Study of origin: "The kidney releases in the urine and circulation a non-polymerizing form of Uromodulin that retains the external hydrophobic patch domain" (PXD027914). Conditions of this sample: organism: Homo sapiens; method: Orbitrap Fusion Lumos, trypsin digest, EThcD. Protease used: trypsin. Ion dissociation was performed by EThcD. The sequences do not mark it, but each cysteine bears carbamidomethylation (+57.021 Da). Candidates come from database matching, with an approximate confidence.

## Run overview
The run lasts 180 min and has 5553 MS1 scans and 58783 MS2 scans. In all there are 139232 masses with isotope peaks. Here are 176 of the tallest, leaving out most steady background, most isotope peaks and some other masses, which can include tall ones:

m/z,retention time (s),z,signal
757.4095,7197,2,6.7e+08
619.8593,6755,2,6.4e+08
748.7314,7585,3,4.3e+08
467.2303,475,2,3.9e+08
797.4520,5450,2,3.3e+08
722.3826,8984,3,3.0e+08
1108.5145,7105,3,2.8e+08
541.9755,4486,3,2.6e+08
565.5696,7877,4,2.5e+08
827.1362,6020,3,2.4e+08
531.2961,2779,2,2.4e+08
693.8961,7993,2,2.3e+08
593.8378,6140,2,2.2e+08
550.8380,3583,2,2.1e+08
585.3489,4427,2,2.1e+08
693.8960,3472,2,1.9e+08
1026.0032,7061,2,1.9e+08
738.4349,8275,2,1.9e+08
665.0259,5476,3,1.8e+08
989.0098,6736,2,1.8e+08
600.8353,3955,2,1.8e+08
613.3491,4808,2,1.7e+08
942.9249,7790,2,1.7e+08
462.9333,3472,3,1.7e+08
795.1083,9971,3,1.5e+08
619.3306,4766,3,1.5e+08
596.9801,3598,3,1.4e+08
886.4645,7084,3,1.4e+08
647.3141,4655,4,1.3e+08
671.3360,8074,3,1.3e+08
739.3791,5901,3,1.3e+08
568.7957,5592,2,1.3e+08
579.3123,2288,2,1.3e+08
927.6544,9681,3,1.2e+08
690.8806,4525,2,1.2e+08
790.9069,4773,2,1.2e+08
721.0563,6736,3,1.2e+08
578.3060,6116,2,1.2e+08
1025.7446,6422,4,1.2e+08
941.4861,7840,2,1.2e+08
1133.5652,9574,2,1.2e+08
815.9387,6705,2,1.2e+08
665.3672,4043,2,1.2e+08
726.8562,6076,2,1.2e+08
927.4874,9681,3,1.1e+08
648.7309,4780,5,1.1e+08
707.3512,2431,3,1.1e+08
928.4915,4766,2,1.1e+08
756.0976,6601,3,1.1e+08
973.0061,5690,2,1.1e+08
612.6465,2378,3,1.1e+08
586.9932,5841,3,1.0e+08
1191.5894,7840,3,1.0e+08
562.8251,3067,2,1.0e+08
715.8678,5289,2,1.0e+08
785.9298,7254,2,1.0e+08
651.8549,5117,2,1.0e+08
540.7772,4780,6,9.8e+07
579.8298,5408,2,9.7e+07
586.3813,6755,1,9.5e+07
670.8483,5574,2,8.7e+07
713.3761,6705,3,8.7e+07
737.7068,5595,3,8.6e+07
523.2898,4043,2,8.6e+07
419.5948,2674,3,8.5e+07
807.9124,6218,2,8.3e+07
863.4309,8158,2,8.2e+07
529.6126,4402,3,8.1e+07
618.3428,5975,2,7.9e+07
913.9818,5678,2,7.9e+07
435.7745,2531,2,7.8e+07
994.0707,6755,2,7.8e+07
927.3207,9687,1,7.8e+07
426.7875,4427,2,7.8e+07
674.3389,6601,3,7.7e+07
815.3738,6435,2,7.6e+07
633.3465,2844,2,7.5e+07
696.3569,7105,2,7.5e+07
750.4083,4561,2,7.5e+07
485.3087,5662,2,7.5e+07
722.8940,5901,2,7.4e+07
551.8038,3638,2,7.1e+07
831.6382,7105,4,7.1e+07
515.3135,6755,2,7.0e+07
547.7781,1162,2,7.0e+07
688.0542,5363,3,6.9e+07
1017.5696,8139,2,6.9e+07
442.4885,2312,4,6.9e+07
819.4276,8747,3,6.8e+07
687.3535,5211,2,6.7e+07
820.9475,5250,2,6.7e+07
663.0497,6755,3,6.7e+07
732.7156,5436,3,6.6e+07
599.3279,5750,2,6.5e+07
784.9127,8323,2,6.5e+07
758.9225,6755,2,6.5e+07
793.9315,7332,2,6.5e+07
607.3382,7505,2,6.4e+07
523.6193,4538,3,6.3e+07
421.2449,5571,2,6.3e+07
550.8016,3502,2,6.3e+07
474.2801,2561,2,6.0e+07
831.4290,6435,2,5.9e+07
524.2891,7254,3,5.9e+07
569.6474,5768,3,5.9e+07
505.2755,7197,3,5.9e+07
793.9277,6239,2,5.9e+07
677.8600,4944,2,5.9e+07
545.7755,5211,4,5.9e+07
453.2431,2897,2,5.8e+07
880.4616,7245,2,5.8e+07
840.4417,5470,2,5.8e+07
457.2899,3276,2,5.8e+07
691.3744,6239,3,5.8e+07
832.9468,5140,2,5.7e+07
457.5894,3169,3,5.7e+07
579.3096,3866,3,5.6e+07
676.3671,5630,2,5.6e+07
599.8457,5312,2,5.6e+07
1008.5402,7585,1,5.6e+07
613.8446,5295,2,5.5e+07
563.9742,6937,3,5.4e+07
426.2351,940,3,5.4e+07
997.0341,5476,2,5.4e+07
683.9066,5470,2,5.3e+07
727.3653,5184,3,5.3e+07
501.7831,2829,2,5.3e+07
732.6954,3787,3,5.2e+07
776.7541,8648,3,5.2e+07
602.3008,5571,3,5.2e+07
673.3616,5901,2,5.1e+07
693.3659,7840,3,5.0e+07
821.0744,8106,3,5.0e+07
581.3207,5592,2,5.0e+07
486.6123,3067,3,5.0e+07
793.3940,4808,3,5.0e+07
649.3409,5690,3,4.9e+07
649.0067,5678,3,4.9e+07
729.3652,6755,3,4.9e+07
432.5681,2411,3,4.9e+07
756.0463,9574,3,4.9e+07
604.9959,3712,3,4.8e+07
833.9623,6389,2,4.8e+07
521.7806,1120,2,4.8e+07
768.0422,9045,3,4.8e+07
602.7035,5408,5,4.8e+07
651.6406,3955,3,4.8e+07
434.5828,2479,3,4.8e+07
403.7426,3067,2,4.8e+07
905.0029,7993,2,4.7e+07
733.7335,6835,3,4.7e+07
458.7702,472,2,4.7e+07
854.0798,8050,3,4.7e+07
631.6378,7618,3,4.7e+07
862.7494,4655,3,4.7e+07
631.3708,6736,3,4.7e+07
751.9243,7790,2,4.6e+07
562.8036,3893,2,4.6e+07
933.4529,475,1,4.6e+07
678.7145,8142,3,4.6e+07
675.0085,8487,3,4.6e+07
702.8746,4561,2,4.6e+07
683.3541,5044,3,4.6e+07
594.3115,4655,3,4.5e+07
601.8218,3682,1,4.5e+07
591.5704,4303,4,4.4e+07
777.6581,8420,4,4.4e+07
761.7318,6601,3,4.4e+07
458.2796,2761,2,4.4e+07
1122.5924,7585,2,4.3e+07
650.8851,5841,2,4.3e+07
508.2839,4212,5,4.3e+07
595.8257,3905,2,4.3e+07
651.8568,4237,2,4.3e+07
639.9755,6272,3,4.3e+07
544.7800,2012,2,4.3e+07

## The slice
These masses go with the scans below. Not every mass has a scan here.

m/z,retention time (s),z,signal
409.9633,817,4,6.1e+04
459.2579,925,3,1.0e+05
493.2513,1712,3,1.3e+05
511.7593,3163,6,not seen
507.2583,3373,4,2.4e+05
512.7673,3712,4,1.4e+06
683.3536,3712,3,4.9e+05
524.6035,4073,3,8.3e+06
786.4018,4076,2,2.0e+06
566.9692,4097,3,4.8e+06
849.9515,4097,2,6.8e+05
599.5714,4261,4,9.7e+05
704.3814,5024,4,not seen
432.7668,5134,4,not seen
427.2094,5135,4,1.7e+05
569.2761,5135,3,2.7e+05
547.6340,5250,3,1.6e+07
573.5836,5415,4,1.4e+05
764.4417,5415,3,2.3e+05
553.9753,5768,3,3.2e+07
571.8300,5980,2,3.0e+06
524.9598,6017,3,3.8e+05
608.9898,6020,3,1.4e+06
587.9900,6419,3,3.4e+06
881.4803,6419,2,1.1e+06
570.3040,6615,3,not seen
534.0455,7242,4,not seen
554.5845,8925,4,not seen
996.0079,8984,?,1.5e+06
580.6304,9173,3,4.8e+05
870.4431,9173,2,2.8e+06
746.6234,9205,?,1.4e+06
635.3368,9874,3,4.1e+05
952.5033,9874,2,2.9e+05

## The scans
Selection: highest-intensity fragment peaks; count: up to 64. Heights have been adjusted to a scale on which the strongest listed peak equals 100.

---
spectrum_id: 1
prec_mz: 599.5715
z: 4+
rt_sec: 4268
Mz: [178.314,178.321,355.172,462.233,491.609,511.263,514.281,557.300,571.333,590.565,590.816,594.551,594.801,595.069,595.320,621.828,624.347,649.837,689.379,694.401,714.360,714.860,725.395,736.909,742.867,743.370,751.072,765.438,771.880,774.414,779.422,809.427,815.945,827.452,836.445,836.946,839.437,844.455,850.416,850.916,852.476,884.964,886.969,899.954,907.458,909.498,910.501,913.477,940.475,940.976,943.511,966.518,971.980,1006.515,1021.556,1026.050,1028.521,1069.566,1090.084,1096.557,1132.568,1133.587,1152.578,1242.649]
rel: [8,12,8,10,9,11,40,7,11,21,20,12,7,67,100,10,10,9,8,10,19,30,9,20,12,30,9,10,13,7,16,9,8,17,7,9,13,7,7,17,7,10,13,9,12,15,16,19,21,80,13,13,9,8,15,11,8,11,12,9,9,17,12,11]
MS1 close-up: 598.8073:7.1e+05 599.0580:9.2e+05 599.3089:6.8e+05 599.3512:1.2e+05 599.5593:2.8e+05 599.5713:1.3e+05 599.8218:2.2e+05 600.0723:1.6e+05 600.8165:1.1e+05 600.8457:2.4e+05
Labelled peaks: {"736.909": "y13 2+", "491.609": "y13 3+", "815.945": "y15 2+ +GT", "844.455": "y16 2+ +G", "571.333": "z5", "779.422": "z14 2+", "836.445": "z16 2+ +GG", "886.969": "z17 2+ +T", "943.511": "z18 2+ +L", "1021.556": "z20 2+ +VG", "1090.084": "z21 2+ +H", "462.233": "b10 2+", "355.172": "c3 +EAH", "511.263": "c5 +VG", "624.347": "c6 +L", "725.395": "c7 +T", "839.437": "c9 +GG", "689.379": "c14 2+", "827.452": "c16 2+ +YI", "884.964": "c17 2+ +D", "913.477": "c18 2+ +G", "1026.050": "c20 2+ +KP", "1069.566": "c21 2+ +S", "1133.587": "c22 2+ +Q", "595.069": "p-H2O 4+", "595.320": "p-NH3 4+", "836.946": "z16 2+ iso1"}
Rank 1: EAHVGLTGGTPNLIYIDGKPSQK
Confidence: high

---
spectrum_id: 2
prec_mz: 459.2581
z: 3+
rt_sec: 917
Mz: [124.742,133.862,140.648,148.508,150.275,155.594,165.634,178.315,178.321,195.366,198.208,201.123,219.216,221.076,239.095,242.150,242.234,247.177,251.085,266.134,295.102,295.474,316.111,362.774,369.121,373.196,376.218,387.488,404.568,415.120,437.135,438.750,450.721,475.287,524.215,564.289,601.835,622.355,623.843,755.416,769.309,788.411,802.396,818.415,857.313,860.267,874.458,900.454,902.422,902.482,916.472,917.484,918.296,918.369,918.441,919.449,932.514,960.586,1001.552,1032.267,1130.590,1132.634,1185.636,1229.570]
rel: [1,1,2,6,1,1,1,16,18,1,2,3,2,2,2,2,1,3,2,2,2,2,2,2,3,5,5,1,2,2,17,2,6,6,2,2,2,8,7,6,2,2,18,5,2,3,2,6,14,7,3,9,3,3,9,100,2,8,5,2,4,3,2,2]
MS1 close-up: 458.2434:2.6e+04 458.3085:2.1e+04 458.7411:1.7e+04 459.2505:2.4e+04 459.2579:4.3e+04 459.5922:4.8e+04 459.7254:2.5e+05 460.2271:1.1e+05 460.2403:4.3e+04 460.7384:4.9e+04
Labelled peaks: {"755.416": "z7", "902.482": "z8 +F", "1001.552": "z9 +V", "1130.590": "z10 +E", "247.177": "c2 +TK", "376.218": "c3 +E", "475.287": "c4 +V", "622.355": "c5 +F", "960.586": "c8 +KPL", "1132.634": "c10 +DG", "623.843": "c11 2+ +N"}
Rank 1: TKEVFKPLDGNK
Confidence: high

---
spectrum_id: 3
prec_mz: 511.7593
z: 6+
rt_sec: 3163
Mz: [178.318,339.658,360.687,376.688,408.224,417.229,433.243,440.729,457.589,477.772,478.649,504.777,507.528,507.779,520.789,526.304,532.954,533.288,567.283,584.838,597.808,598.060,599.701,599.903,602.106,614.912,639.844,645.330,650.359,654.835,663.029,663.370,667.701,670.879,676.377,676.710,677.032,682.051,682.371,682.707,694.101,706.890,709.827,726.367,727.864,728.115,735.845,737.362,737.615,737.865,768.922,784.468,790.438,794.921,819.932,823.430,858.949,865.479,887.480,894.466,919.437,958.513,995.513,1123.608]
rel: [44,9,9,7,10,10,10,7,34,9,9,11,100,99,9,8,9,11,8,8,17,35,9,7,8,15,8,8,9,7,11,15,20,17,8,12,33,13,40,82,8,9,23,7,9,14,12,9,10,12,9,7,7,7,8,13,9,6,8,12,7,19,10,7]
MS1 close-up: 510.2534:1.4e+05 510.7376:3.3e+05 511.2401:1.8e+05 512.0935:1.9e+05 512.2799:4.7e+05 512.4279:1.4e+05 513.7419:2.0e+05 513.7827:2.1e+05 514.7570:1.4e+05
Labelled peaks: no ion series assigned
Rank 1: no reliable match

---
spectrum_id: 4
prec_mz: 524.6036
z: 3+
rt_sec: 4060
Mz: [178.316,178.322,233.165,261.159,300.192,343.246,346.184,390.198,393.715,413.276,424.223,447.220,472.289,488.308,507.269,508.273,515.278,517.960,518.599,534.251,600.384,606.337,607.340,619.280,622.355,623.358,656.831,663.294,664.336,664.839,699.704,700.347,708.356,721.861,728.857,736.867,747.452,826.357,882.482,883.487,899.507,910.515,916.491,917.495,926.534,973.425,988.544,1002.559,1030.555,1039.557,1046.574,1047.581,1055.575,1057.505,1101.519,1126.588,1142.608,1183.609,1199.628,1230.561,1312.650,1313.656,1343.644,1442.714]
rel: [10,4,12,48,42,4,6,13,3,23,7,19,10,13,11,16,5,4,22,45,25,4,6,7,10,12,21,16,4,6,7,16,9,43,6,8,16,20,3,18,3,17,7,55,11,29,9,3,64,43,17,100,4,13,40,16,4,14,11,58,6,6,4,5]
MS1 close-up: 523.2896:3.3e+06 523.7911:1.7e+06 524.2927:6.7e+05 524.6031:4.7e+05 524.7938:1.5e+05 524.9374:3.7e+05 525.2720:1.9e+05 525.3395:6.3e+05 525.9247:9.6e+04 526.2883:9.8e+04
Labelled peaks: {"488.308": "y4", "926.534": "y7 +YFK", "1055.575": "y8 +E", "1142.608": "y9 +S", "1199.628": "y10 +G", "664.839": "y11 2+ +E", "708.356": "y12 2+ +S", "736.867": "y13 2+ +G", "343.246": "z3 +LVK", "472.289": "z4 +E", "600.384": "z5 +K", "747.452": "z6 +F", "910.515": "z7 +Y", "1039.557": "z8 +E", "1126.588": "z9 +S", "1183.609": "z10 +G", "1312.650": "z11 +E", "656.831": "z11 2+", "700.347": "z12 2+ +S", "728.857": "z13 2+ +G", "390.198": "c4", "447.220": "c5 +G", "534.251": "c6 +S", "663.294": "c7 +E", "826.357": "c8 +Y", "973.425": "c9 +F", "1101.519": "c10 +K", "1230.561": "c11 +E", "1343.644": "c12 +L", "1442.714": "c13 +V", "721.861": "c13 2+", "300.192": "y5-NH3 2+", "1313.656": "z11+H", "518.599": "p-H2O 3+"}
Rank 1: VGSEGSEYFKELVK
Confidence: high

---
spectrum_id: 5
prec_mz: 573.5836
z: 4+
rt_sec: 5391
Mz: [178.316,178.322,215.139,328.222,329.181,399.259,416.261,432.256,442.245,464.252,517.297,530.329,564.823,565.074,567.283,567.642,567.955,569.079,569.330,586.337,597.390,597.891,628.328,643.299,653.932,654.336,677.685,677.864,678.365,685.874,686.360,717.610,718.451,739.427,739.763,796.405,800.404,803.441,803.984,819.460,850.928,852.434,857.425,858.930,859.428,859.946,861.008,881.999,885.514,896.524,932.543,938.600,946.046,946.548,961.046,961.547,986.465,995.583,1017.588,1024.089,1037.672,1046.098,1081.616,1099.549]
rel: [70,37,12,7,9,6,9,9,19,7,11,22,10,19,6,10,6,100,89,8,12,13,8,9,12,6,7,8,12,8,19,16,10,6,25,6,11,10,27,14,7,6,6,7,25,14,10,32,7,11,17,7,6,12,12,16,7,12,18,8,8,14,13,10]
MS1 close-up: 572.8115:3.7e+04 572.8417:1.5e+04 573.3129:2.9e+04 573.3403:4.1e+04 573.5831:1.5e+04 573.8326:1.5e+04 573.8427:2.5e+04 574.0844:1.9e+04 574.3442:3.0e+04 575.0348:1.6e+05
Labelled peaks: {"517.297": "y5", "685.874": "y13 2+", "686.360": "z7", "800.404": "z8 +N", "857.425": "z9 +G", "986.465": "z10 +E", "1099.549": "z11 +L", "628.328": "z12 2+ +R", "677.864": "z13 2+ +V", "881.999": "z17 2+", "946.046": "z18 2+ +K", "995.583": "z19 2+ +V", "1024.089": "z20 2+ +G", "530.329": "c5", "938.600": "c9", "1037.672": "c10 +V", "597.390": "c11 2+ +R", "653.932": "c12 2+ +L", "718.451": "c13 2+ +E", "803.984": "c15 2+ +GN", "861.008": "c16 2+ +N", "896.524": "c17 2+ +A", "961.046": "c18 2+ +E", "1017.588": "c19 2+ +L", "1046.098": "c20 2+ +G", "569.079": "p-H2O 4+", "569.330": "p-NH3 4+", "597.891": "c11 2+ iso1", "678.365": "z13 2+ iso1", "946.548": "z18 2+ iso1", "961.547": "c18 2+ iso1"}
Rank 1: EVGVKIPVVVRLEGNNAELGAK
Confidence: high

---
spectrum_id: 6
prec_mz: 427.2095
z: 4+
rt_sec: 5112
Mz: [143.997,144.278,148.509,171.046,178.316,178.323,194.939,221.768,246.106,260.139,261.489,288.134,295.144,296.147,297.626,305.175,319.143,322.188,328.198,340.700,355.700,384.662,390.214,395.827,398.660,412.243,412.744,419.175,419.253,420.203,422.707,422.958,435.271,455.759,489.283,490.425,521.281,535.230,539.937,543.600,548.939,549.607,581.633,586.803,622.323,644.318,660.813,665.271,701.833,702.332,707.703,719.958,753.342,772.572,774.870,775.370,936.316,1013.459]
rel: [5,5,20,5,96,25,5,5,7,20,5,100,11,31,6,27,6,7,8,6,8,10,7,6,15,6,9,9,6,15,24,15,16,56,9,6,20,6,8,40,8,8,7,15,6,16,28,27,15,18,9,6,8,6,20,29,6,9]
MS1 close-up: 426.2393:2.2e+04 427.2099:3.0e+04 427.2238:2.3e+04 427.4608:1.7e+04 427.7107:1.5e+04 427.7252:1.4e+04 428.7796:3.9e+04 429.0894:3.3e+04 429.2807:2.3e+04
Labelled peaks: {"355.700": "y6 2+", "412.243": "y7 2+ +I", "455.759": "y8 2+ +S", "521.281": "y9 2+ +M", "586.803": "z10 2+", "644.318": "z11 2+ +D", "701.833": "z12 2+ +D", "665.271": "b5", "398.660": "b6 2+ +M", "305.175": "c2 +MR", "420.203": "c3 +D", "535.230": "c4 +D", "1013.459": "c8", "660.813": "c11 2+ +VAH", "774.870": "c13 2+ +EV", "422.707": "p-H2O 4+", "422.958": "p-NH3 4+", "702.332": "z12 2+ iso1", "775.370": "c13 2+ iso1"}
Rank 1: MRDDFMSIVAHEVR
Confidence: high

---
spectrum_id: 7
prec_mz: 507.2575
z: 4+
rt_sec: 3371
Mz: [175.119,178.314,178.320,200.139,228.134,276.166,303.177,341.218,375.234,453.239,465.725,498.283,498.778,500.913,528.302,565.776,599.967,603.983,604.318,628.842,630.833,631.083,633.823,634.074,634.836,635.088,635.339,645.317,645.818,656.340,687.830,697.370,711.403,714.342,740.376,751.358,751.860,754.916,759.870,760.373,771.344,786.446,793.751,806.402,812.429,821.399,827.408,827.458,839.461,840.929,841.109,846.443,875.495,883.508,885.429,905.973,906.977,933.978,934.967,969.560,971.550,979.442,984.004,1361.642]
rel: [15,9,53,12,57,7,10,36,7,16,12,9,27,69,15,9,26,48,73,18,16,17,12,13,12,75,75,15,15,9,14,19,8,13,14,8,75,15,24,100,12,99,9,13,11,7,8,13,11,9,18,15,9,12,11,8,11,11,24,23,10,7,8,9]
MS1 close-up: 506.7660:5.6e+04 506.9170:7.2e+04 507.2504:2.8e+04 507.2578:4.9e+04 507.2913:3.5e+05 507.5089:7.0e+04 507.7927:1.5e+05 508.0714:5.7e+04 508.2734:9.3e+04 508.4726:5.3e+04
Labelled peaks: {"175.119": "y1 +R", "599.967": "y14 3+", "628.842": "z10 2+", "697.370": "z11 2+ +H", "771.344": "c6", "979.442": "c8 +HA", "821.399": "c13 2+", "885.429": "c14 2+ +Q", "934.967": "c15 2+ +V"}
Rank 1: DLCDIHHARPVFYQVR
Confidence: medium
Next best: DLCDLHHARPVFYQVR, very low
Mass alone cannot separate the I and L versions.

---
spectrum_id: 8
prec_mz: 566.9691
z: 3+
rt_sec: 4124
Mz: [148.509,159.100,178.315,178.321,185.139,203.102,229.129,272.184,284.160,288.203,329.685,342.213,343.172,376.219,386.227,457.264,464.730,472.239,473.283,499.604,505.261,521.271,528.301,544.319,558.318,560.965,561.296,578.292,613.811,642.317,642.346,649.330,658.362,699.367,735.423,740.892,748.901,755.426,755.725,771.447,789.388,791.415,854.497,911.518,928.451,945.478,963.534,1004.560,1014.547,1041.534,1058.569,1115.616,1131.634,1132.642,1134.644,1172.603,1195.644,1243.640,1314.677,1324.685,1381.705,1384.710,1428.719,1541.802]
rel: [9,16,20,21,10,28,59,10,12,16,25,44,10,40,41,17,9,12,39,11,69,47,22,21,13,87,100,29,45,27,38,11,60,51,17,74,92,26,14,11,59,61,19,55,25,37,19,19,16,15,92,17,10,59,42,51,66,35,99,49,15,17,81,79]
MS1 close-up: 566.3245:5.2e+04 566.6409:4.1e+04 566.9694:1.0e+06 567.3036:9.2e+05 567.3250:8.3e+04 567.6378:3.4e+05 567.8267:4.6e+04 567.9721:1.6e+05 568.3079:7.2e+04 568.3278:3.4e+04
Labelled peaks: {"288.203": "y2 +LR", "473.283": "y4 +AN", "544.319": "y5 +A", "658.362": "y6 +N", "329.685": "y6 2+", "771.447": "y7 +I", "699.367": "y13 2+", "748.901": "y14 2+ +V", "499.604": "y14 3+", "159.100": "z1 +R", "272.184": "z2 +L", "386.227": "z3 +N", "457.264": "z4 +A", "528.301": "z5 +A", "642.346": "z6 +N", "755.426": "z7 +I", "854.497": "z8 +V", "911.518": "z9 +G", "1195.644": "z11 +HF", "1324.685": "z12 +E", "1381.705": "z13 +G", "740.892": "z14 2+ +V", "791.415": "z15 2+ +T", "203.102": "b2 +TT", "928.451": "b9", "464.730": "b9 2+", "1041.534": "b10 +I", "521.271": "b10 2+", "578.292": "b11 2+ +N", "613.811": "b12 2+ +A", "649.330": "b13 2+ +A", "376.219": "c4", "505.261": "c5 +E", "642.317": "c6 +H", "789.388": "c7 +F", "945.478": "c9 +GV", "1058.569": "c10 +I", "1172.603": "c11 +N", "1243.640": "c12 +A", "1314.677": "c13 +A", "1428.719": "c14 +N", "1541.802": "c15 +L", "284.160": "b3-H2O", "560.965": "p-H2O 3+", "561.296": "p-NH3 3+"}
Rank 1: TTVGEHFGVINAANLR
Confidence: high

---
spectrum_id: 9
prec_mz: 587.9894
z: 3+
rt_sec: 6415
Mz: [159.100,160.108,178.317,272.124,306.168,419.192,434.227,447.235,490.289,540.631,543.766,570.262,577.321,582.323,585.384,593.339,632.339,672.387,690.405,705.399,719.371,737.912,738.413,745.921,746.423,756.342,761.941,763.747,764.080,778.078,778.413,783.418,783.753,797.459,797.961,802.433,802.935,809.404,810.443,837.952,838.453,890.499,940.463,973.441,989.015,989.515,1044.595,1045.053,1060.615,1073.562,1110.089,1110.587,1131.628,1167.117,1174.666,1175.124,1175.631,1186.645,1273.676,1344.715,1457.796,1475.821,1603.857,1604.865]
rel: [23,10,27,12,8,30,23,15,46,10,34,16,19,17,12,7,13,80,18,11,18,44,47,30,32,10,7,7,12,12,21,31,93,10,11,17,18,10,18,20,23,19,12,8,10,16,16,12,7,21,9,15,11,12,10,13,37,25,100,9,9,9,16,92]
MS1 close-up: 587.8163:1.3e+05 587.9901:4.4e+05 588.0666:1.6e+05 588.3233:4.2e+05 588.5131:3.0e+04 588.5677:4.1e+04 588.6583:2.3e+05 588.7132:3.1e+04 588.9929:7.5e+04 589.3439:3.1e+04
Labelled peaks: {"593.339": "y5", "1060.615": "y9", "672.387": "y12 2+ +PVS", "745.921": "y13 2+ +F", "810.443": "y14 2+ +E", "540.631": "y14 3+", "159.100": "z1 +R", "306.168": "z2 +F", "490.289": "z4 +AL", "577.321": "z5 +S", "690.405": "z6 +L", "1044.595": "z9 +KPE", "1131.628": "z10 +S", "737.912": "z13 2+ +FPV", "1603.857": "z14 +E", "802.433": "z14 2+", "837.952": "z15 2+ +A", "272.124": "b3 +AAE", "419.192": "b4 +F", "160.108": "c2 +AA", "632.339": "c6", "719.371": "c7 +S", "1073.562": "c10 +KPE", "1186.645": "c11 +L", "1273.676": "c12 +S", "1344.715": "c13 +A", "1457.796": "c14 +L", "1604.865": "c15 +F", "802.935": "c15 2+", "1475.821": "z13+H", "738.413": "z13 2+ iso1", "746.423": "y13 2+ iso1", "838.453": "z15 2+ iso1"}
Rank 1: AAEFPVSKPELSALFR
Confidence: high

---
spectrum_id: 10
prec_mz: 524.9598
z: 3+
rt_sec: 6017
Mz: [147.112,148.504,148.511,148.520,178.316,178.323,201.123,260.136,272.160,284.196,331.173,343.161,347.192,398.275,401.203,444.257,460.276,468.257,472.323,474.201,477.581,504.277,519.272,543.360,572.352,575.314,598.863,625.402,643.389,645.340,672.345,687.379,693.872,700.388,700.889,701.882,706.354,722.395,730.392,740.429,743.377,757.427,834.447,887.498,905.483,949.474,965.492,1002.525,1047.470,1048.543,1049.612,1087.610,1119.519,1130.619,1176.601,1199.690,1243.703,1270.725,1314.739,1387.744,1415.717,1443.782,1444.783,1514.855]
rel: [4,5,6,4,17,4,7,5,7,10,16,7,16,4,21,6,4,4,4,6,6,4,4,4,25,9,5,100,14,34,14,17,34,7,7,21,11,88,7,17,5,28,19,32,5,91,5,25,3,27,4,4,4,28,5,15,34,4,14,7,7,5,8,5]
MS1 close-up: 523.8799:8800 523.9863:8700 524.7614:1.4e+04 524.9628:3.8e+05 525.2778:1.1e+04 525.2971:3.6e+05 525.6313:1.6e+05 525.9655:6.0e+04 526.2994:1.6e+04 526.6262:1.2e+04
Labelled peaks: {"147.112": "y1 +K", "347.192": "y3 +AE", "460.276": "y4 +L", "965.492": "y8", "645.340": "y11 2+ +PQV", "701.882": "y12 2+ +L", "468.257": "y12 3+", "730.392": "y13 2+ +G", "260.136": "z2 +EK", "331.173": "z3 +A", "444.257": "z4 +L", "572.352": "z5 +K", "687.379": "z6 +D", "834.447": "z7 +F", "949.474": "z8 +D", "1048.543": "z9 +V", "1176.601": "z10 +Q", "693.872": "z12 2+ +LP", "284.196": "b3 +LGL", "398.275": "c4", "625.402": "c6 +QV", "740.429": "c7 +D", "887.498": "c8 +F", "1002.525": "c9 +D", "1130.619": "c10 +K", "1243.703": "c11 +L", "1314.739": "c12 +A", "1443.782": "c13 +E", "722.395": "c13 2+", "1387.744": "z12+H", "343.161": "int(QVD)", "504.277": "int(FDKL)", "1444.783": "c13 iso1"}
Rank 1: LGLPQVDFDKLAEK
Confidence: high

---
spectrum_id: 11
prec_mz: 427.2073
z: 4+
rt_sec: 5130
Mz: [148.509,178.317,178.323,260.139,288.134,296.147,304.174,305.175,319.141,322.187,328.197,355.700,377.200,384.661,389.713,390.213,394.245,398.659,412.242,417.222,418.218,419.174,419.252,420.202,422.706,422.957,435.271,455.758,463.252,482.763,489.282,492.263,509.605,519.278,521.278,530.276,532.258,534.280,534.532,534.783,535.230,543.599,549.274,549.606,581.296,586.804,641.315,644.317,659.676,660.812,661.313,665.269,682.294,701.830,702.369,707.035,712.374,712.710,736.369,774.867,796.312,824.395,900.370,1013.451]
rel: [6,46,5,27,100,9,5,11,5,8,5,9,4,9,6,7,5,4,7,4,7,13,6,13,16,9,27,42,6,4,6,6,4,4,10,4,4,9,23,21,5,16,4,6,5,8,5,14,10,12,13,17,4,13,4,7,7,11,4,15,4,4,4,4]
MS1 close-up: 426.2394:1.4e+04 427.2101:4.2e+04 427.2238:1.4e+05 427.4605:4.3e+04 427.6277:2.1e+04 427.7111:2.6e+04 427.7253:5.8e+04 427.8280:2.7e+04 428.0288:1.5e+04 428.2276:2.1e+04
Same precursor as scan 6 and at about the same time. Shared peaks include scan 6's c13 2+, y6 2+, y7 2+, y8 2+, y9 2+, z10 2+, z11 2+ and z12 2+.
Labelled peaks: {"355.700": "y6 2+", "412.242": "y7 2+ +I", "455.758": "y8 2+ +S", "304.174": "y8 3+", "521.278": "y9 2+ +M", "586.804": "z10 2+", "644.317": "z11 2+ +D", "701.830": "z12 2+ +D", "665.269": "b5", "796.312": "b6 +M", "398.659": "b6 2+", "305.175": "c2 +MR", "420.202": "c3 +D", "535.230": "c4 +D", "682.294": "c5 +F", "900.370": "c7 +MS", "1013.451": "c8 +I", "660.812": "c11 2+ +VAH", "774.867": "c13 2+ +EV", "422.706": "p-H2O 4+", "422.957": "p-H2O 4+ iso1", "661.313": "c11 2+ iso1"}
Rank 1: MRDDFMSIVAHEVR
Confidence: fairly high

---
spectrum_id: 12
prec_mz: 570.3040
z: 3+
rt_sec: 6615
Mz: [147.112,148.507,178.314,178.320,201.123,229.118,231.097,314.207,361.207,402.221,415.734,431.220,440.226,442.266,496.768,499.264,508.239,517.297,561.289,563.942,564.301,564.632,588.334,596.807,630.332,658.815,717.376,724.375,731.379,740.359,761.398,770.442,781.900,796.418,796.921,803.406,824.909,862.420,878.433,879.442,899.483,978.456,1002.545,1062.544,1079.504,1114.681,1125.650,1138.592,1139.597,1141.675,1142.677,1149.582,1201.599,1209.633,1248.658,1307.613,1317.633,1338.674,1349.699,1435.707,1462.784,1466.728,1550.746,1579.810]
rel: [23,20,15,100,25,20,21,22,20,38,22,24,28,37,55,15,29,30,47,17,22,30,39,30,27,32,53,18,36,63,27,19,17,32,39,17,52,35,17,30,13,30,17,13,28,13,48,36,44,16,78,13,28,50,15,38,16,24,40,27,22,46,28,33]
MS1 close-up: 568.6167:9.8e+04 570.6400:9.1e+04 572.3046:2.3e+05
Labelled peaks: {"147.112": "y1 +K", "517.297": "y4 +EQL", "588.334": "y5 +A", "717.376": "y6 +E", "415.734": "y7 2+ +L", "1002.545": "y9 +TA", "1149.582": "z10", "1248.658": "z11 +V", "1349.699": "z12 +T", "1462.784": "z13 +L", "796.418": "z14 2+ +E", "231.097": "b2 +TE", "879.442": "b8", "361.207": "c3 +TEL", "1138.592": "c10", "1209.633": "c11 +A", "1338.674": "c12 +E", "1466.728": "c13 +Q", "1579.810": "c14 +L", "564.301": "p-H2O 3+", "564.632": "p-NH3 3+", "314.207": "int(LTV)", "796.921": "z14 2+ iso1", "1139.597": "c10 iso1"}
Rank 1: TELTVYTALEAEQLK
Confidence: high

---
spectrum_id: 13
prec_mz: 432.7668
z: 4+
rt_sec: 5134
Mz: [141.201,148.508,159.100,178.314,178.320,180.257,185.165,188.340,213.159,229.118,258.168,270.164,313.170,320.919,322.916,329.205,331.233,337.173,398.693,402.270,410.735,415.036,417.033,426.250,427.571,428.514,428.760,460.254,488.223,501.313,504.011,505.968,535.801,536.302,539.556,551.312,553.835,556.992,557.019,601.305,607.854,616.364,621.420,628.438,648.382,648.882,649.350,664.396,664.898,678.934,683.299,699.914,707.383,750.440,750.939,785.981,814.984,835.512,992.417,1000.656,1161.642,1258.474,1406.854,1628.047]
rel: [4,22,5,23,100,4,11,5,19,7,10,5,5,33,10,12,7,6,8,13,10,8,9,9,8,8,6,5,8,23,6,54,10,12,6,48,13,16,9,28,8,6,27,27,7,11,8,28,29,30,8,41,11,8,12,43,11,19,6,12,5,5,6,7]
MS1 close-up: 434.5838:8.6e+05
Labelled peaks: {"505.968": "y13 3+", "159.100": "z1 +R", "258.168": "z2 +V", "488.223": "z4 +DD", "601.305": "z5 +L", "551.312": "z9 2+", "607.854": "z10 2+ +I", "664.396": "z11 2+ +I", "699.914": "z12 2+ +A", "750.440": "z13 2+ +T", "213.159": "b2 +LV", "331.233": "c3 +LVT", "402.270": "c4 +A", "628.438": "c6 +II", "1000.656": "c9 +KPF", "621.420": "c11 2+ +KL", "678.934": "c12 2+ +D", "785.981": "c14 2+ +DV", "185.165": "a2", "229.118": "int(LD)", "664.898": "z11 2+ iso1", "750.939": "z13 2+ iso1"}
Rank 1: LVTAIIKPFKLDDVR
Confidence: high

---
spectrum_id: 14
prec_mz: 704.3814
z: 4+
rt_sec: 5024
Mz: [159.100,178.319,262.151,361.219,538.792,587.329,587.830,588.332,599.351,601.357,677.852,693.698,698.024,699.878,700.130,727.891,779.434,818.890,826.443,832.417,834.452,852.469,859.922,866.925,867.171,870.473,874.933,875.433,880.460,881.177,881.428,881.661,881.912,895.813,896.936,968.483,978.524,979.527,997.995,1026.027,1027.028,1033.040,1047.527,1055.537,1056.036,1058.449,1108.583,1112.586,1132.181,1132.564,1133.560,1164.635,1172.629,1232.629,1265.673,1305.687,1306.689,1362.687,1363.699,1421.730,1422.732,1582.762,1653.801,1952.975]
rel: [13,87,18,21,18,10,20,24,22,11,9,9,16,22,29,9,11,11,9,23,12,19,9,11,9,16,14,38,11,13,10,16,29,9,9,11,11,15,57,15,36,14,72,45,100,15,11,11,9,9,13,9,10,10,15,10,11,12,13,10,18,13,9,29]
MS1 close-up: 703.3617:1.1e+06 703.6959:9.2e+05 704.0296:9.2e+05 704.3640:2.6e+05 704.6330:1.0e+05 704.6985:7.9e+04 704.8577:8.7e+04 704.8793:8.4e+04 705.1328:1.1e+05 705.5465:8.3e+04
Labelled peaks: {"677.852": "y12 2+", "834.452": "y15 2+ +TLV", "601.357": "z5", "1112.586": "z10", "826.443": "z15 2+", "538.792": "b11 2+", "779.434": "c8", "1164.635": "c12", "1265.673": "c13 +T", "852.469": "c17 2+", "832.417": "b9-NH3", "1033.040": "b21-H2O 2+", "699.878": "p-H2O 4+", "700.130": "p-NH3 4+"}
Rank 1: EAPKPAPASVQATLVPETPPTDKWVGK
Confidence: fairly high

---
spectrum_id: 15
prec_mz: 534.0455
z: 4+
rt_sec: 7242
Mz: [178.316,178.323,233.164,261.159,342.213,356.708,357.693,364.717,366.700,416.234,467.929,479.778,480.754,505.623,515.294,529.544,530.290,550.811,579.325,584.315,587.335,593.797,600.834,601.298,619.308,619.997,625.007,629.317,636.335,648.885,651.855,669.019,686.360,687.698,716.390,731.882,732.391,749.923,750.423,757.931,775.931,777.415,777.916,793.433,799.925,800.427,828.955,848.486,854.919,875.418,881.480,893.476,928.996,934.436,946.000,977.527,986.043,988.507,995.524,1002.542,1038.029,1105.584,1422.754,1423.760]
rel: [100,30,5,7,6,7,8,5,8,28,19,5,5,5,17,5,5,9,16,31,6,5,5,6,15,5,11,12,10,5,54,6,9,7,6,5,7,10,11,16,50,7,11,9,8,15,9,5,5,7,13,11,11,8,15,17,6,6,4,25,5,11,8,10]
Labelled peaks: {"364.717": "y6 2+", "587.335": "y10 2+", "651.855": "y11 2+ +E", "467.929": "y12 3+ +V", "757.931": "y13 2+ +L", "505.623": "y13 3+", "625.007": "y17 3+", "584.315": "z5", "356.708": "z6 2+ +K", "479.778": "z8 2+ +FV", "515.294": "z9 2+ +A", "579.325": "z10 2+ +Q", "749.923": "z13 2+ +LVE", "793.433": "z14 2+ +S", "828.955": "z15 2+ +A", "893.476": "z16 2+ +E", "928.996": "z17 2+ +A", "261.159": "b2 +FL", "619.308": "b6", "732.391": "b7 +L", "636.335": "c6", "848.486": "c8 +LV", "977.527": "c9 +E", "1105.584": "c10 +Q", "1422.754": "c13 +AFV", "775.931": "c14 2+ +K", "881.480": "c16 2+ +NP", "946.000": "c17 2+ +E", "1002.542": "c18 2+ +I", "601.298": "b6-H2O", "233.164": "a2", "529.544": "p-H2O 4+", "342.213": "int(VKN)", "750.423": "z13 2+ iso1", "1423.760": "c13 iso1"}
Rank 1: FLAEASLVEQAFVKNPEIK
Confidence: high

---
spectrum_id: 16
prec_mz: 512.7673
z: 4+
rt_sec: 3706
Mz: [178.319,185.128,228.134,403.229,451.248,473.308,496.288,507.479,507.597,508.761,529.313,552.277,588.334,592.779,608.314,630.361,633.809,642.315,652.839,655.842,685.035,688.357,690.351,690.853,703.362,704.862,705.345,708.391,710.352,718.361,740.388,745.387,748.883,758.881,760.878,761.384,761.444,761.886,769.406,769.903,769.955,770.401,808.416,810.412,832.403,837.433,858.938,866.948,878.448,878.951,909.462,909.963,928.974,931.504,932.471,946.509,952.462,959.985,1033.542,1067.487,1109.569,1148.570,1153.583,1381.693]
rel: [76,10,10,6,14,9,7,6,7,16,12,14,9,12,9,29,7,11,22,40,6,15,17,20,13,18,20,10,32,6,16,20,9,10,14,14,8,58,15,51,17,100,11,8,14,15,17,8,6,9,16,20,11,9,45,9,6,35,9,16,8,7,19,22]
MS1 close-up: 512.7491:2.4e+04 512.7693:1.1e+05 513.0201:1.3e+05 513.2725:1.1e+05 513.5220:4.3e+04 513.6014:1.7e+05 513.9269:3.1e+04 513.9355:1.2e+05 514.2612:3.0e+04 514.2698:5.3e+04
Labelled peaks: {"718.361": "y12 2+", "866.948": "y15 2+ +PVT", "946.509": "z8", "1033.542": "z9 +S", "1148.570": "z10 +D", "652.839": "z11 2+ +R", "710.352": "z12 2+ +D", "760.878": "z13 2+ +T", "810.412": "z14 2+ +V", "932.471": "z16 2+ +FP", "529.313": "c5", "630.361": "c6 +T", "745.387": "c7 +D", "451.248": "c8 2+ +R", "508.761": "c9 2+ +D", "552.277": "c10 2+ +S", "633.809": "c11 2+ +Y", "690.351": "c12 2+ +I", "758.881": "c13 2+ +H", "808.416": "c14 2+ +V", "858.938": "c15 2+ +T", "909.462": "c16 2+ +T", "959.985": "c17 2+ +T", "690.853": "c12 2+ iso1", "761.384": "z13 2+ iso1", "909.963": "c16 2+ iso1"}
Rank 1: APFPVTDRDSYIHVTTTK
Confidence: high

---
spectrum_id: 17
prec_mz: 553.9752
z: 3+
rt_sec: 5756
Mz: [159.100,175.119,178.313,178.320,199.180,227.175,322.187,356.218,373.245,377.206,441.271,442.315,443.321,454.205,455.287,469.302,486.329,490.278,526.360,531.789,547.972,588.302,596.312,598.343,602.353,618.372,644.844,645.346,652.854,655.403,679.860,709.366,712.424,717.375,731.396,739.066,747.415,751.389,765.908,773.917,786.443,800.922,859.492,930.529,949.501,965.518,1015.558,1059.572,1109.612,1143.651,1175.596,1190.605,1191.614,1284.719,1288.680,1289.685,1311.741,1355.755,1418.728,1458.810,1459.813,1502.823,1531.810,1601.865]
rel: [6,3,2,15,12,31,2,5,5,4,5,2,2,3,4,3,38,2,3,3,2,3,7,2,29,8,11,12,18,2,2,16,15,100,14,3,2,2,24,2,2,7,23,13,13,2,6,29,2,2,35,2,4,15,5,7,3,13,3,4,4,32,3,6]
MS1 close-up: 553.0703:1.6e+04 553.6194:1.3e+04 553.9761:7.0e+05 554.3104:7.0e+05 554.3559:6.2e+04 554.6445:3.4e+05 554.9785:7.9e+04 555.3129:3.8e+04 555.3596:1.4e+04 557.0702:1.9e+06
Labelled peaks: {"175.119": "y1 +R", "322.187": "y2 +F", "490.278": "y4 +PA", "618.372": "y5 +K", "747.415": "y6 +E", "965.518": "y8 +FA", "531.789": "y9 2+ +P", "1191.614": "y10 +E", "596.312": "y10 2+", "652.854": "y11 2+ +L", "717.375": "y12 2+ +E", "773.917": "y13 2+ +I", "159.100": "z1 +R", "377.206": "z3 +AF", "602.353": "z5 +KP", "731.396": "z6 +E", "949.501": "z8 +FA", "1175.596": "z10 +EP", "588.302": "z10 2+", "1288.680": "z11 +L", "644.844": "z11 2+", "709.366": "z12 2+ +E", "765.908": "z13 2+ +I", "227.175": "b2 +LI", "356.218": "b3 +E", "469.302": "b4 +L", "598.343": "b5 +E", "373.245": "c3 +LIE", "486.329": "c4 +L", "712.424": "c6 +EP", "859.492": "c7 +F", "930.529": "c8 +A", "1059.572": "c9 +E", "1284.719": "c11 +KP", "1355.755": "c12 +A", "1502.823": "c13 +F", "1289.685": "z11+H", "1418.728": "z12+H", "1531.810": "z13+H", "199.180": "a2", "547.972": "p-H2O 3+", "645.346": "z11 2+ iso1"}
Rank 1: LIELEPFAEKPAFR
Confidence: low
Next best: LLELEPFAEKPAFR, low
Mass alone cannot separate the I and L versions.

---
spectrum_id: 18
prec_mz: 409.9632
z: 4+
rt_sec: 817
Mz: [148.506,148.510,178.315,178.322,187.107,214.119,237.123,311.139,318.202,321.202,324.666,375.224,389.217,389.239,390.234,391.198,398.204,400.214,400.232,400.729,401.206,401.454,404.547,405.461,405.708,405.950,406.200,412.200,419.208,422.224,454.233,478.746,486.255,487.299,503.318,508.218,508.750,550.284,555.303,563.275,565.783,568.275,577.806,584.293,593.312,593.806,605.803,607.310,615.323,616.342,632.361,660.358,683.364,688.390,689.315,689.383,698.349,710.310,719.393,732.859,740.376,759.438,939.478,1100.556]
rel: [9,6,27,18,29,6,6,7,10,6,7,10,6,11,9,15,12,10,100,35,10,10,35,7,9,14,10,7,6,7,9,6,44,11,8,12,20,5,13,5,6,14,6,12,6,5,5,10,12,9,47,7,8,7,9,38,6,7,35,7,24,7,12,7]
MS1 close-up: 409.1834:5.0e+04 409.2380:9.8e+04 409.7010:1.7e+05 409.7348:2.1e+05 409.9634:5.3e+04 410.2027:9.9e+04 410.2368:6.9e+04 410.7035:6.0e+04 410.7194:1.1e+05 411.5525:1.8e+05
Labelled peaks: {"391.198": "y3 +SER", "422.224": "y7 2+", "486.255": "y9 2+ +GA", "550.284": "y10 2+ +Q", "593.806": "y11 2+ +S", "732.859": "z13 2+", "321.202": "c2 +RF", "555.303": "c4 +FS", "683.364": "c5 +Q", "740.376": "c6 +G", "939.478": "c8 +AQ", "698.349": "y6-NH3", "324.666": "b5-H2O 2+", "405.461": "p-H2O 4+", "405.708": "p-NH3 4+"}
Rank 1: RFFSQGAQRPASER
Confidence: high
Looks chimeric with: VSEIGSVK, charge 2, m/z 409.74; its peaks: b2 187.107, y4 390.234, y5 503.318, y6 632.361, y7 719.393

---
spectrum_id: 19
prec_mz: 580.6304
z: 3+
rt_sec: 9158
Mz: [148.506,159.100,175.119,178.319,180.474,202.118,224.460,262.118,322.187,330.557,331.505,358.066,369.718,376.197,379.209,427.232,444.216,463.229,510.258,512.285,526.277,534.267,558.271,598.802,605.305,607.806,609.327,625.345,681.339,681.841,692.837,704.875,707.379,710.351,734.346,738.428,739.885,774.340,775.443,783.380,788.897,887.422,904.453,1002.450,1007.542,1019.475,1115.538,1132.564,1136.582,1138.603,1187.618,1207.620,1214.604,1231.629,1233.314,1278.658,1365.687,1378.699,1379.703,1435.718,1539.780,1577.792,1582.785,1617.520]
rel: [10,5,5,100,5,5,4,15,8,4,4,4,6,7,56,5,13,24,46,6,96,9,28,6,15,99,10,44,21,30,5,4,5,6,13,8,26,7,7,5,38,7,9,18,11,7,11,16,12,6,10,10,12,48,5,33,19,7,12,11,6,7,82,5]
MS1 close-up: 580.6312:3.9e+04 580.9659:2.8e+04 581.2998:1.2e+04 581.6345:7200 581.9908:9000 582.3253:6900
Labelled peaks: {"175.119": "y1 +R", "322.187": "y2 +F", "379.209": "y3 +G", "526.277": "y4 +F", "625.345": "y5 +V", "738.428": "y6 +L", "369.718": "y6 2+", "427.232": "y7 2+ +D", "512.285": "y9 2+ +GL", "739.885": "y14 2+", "159.100": "z1 +R", "510.258": "z4 +FGF", "609.327": "z5 +V", "1007.542": "z9", "1136.582": "z10 +E", "1207.620": "z11 +A", "1278.658": "z12 +A", "1365.687": "z13 +S", "788.897": "z15 2+ +NP", "262.118": "b2 +FN", "774.340": "b8", "887.422": "b9 +L", "1002.450": "b10 +D", "1115.538": "b11 +L", "1214.604": "b12 +V", "376.197": "c3 +FNP", "463.229": "c4 +S", "534.267": "c5 +A", "605.305": "c6 +A", "734.346": "c7 +E", "904.453": "c9 +GL", "1019.475": "c10 +D", "1132.564": "c11 +L", "1231.629": "c12 +V", "1378.699": "c13 +F", "1435.718": "c14 +G", "1582.785": "c15 +F", "1577.792": "z15+H", "1379.703": "c13 iso1"}
Rank 1: FNPSAAEGLDLVFGFR
Confidence: high

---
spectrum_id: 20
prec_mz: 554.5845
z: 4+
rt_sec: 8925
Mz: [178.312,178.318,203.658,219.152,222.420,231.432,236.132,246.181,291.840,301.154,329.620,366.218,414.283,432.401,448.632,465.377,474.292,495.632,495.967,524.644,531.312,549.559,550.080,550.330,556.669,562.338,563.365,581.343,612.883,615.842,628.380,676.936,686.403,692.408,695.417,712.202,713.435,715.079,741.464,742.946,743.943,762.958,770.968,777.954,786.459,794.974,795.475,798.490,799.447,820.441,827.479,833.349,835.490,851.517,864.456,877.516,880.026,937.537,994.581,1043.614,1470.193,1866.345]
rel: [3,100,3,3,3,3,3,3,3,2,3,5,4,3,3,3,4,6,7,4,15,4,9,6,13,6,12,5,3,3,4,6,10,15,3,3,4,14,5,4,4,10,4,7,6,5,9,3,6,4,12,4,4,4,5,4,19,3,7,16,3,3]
Labelled peaks: {"246.181": "y2 +VK", "474.292": "y4 +DL", "531.312": "y5 +G", "366.218": "y7 2+ +SI", "770.968": "y15 2+", "835.490": "y16 2+ +E", "628.380": "z6", "612.883": "z12 2+", "676.936": "z13 2+ +K", "762.958": "z15 2+ +DG", "827.479": "z16 2+ +E", "686.403": "b13 2+", "742.946": "b14 2+ +L", "495.632": "b14 3+", "786.459": "b15 2+ +S", "524.644": "b15 3+", "562.338": "b16 3+ +I", "581.343": "b17 3+ +G", "563.365": "c5", "692.408": "c6 +E", "864.456": "c8 +DG", "794.974": "c15 2+", "851.517": "c16 2+ +I", "880.026": "c17 2+ +G", "937.537": "c18 2+ +D", "1043.614": "c20 2+ +LV", "777.954": "b15-NH3 2+", "550.080": "p-H2O 4+", "550.330": "p-NH3 4+", "495.967": "b14 3+ iso1", "795.475": "c15 2+ iso1"}
Rank 1: HLPVVEDGKLLGLLSIGDLVK
Confidence: medium
Next best: HLPVVEDGKLIGLLSIGDLVK, very low
Mass alone cannot separate the I and L versions.

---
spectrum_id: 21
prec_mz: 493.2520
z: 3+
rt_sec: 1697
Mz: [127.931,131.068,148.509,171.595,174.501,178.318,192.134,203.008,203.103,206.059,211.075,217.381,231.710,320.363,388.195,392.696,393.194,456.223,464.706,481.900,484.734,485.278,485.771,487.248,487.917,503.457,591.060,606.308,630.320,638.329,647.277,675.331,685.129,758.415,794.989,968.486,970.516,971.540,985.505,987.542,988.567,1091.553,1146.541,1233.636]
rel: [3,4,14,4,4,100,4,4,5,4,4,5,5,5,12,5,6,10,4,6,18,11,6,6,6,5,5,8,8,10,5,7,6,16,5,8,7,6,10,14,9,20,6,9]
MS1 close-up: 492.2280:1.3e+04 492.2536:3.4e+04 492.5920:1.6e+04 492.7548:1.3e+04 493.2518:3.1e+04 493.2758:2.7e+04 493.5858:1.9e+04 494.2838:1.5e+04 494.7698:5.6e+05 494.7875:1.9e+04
Labelled peaks: {"638.329": "y12 2+", "388.195": "z4", "630.320": "z6 +LE", "758.415": "z7 +K", "1146.541": "z11", "203.103": "b2 +TT", "606.308": "c6", "1091.553": "c10", "1233.636": "c12 +AA", "487.248": "p-H2O 3+"}
Rank 1: TTISADDKLEAADK
Confidence: high

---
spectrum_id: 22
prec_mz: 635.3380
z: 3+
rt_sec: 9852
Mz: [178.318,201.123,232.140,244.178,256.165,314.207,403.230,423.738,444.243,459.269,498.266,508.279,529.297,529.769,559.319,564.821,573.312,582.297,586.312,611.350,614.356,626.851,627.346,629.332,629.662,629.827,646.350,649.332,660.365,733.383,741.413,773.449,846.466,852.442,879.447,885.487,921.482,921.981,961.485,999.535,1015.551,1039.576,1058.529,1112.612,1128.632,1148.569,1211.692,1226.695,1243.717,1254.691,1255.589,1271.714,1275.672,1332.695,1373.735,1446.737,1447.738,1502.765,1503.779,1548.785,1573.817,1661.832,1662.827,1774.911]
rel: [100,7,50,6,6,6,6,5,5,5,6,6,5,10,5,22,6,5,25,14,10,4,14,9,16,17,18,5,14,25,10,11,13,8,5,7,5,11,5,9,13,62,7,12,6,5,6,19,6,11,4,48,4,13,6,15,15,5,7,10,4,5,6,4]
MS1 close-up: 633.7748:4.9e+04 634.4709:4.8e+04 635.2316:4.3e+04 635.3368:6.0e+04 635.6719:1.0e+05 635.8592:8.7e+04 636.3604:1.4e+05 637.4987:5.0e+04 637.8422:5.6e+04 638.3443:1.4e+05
Labelled peaks: {"646.350": "y6", "733.383": "y7 +S", "846.466": "y8 +L", "423.738": "y8 2+", "582.297": "y10 2+ +WM", "852.442": "y15 2+", "244.178": "z2 +IK", "459.269": "z4 +TN", "573.312": "z5 +N", "961.485": "z9", "1373.735": "z12 +LIW", "1502.765": "z13 +E", "201.123": "b2 +SI", "741.413": "b7", "1058.529": "b9 +WM", "403.230": "c4", "1275.672": "c11", "1332.695": "c12 +G", "1446.737": "c13 +N", "1661.832": "c15 +TN", "1774.911": "c16 +I", "629.827": "y11-H2O 2+", "1148.569": "z10+H", "1503.779": "z13+H", "629.332": "p-H2O 3+", "629.662": "p-NH3 3+", "1447.738": "c13 iso1", "1662.827": "c15 iso1"}
Rank 1: SIANELIWMLSGNTNIK
Confidence: high

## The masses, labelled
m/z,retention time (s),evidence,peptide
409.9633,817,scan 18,RFFSQGAQRPASER
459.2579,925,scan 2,TKEVFKPLDGNK
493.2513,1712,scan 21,TTISADDKLEAADK
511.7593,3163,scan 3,no label
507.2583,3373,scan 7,DLCDIHHARPVFYQVR (I or L uncertain)
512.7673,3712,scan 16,APFPVTDRDSYIHVTTTK
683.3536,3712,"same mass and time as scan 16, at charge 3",APFPVTDRDSYIHVTTTK
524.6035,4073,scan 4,VGSEGSEYFKELVK
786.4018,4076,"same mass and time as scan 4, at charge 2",VGSEGSEYFKELVK
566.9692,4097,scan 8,TTVGEHFGVINAANLR
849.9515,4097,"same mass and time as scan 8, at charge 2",TTVGEHFGVINAANLR
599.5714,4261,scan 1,EAHVGLTGGTPNLIYIDGKPSQK
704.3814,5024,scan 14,EAPKPAPASVQATLVPETPPTDKWVGK
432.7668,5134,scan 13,LVTAIIKPFKLDDVR
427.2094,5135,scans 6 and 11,MRDDFMSIVAHEVR
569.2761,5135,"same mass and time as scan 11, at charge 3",MRDDFMSIVAHEVR
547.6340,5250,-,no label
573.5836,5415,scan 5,EVGVKIPVVVRLEGNNAELGAK
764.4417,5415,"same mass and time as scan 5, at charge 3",EVGVKIPVVVRLEGNNAELGAK
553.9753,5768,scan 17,LIELEPFAEKPAFR (I or L uncertain)
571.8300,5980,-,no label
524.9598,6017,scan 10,LGLPQVDFDKLAEK
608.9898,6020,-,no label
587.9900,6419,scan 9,AAEFPVSKPELSALFR
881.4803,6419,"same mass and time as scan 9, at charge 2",AAEFPVSKPELSALFR
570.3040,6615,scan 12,TELTVYTALEAEQLK
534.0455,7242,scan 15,FLAEASLVEQAFVKNPEIK
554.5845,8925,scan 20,HLPVVEDGKLLGLLSIGDLVK (I or L uncertain)
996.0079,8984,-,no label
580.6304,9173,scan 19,FNPSAAEGLDLVFGFR
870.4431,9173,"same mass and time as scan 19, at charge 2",FNPSAAEGLDLVFGFR
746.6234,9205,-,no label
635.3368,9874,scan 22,SIANELIWMLSGNTNIK
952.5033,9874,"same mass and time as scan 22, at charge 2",SIANELIWMLSGNTNIK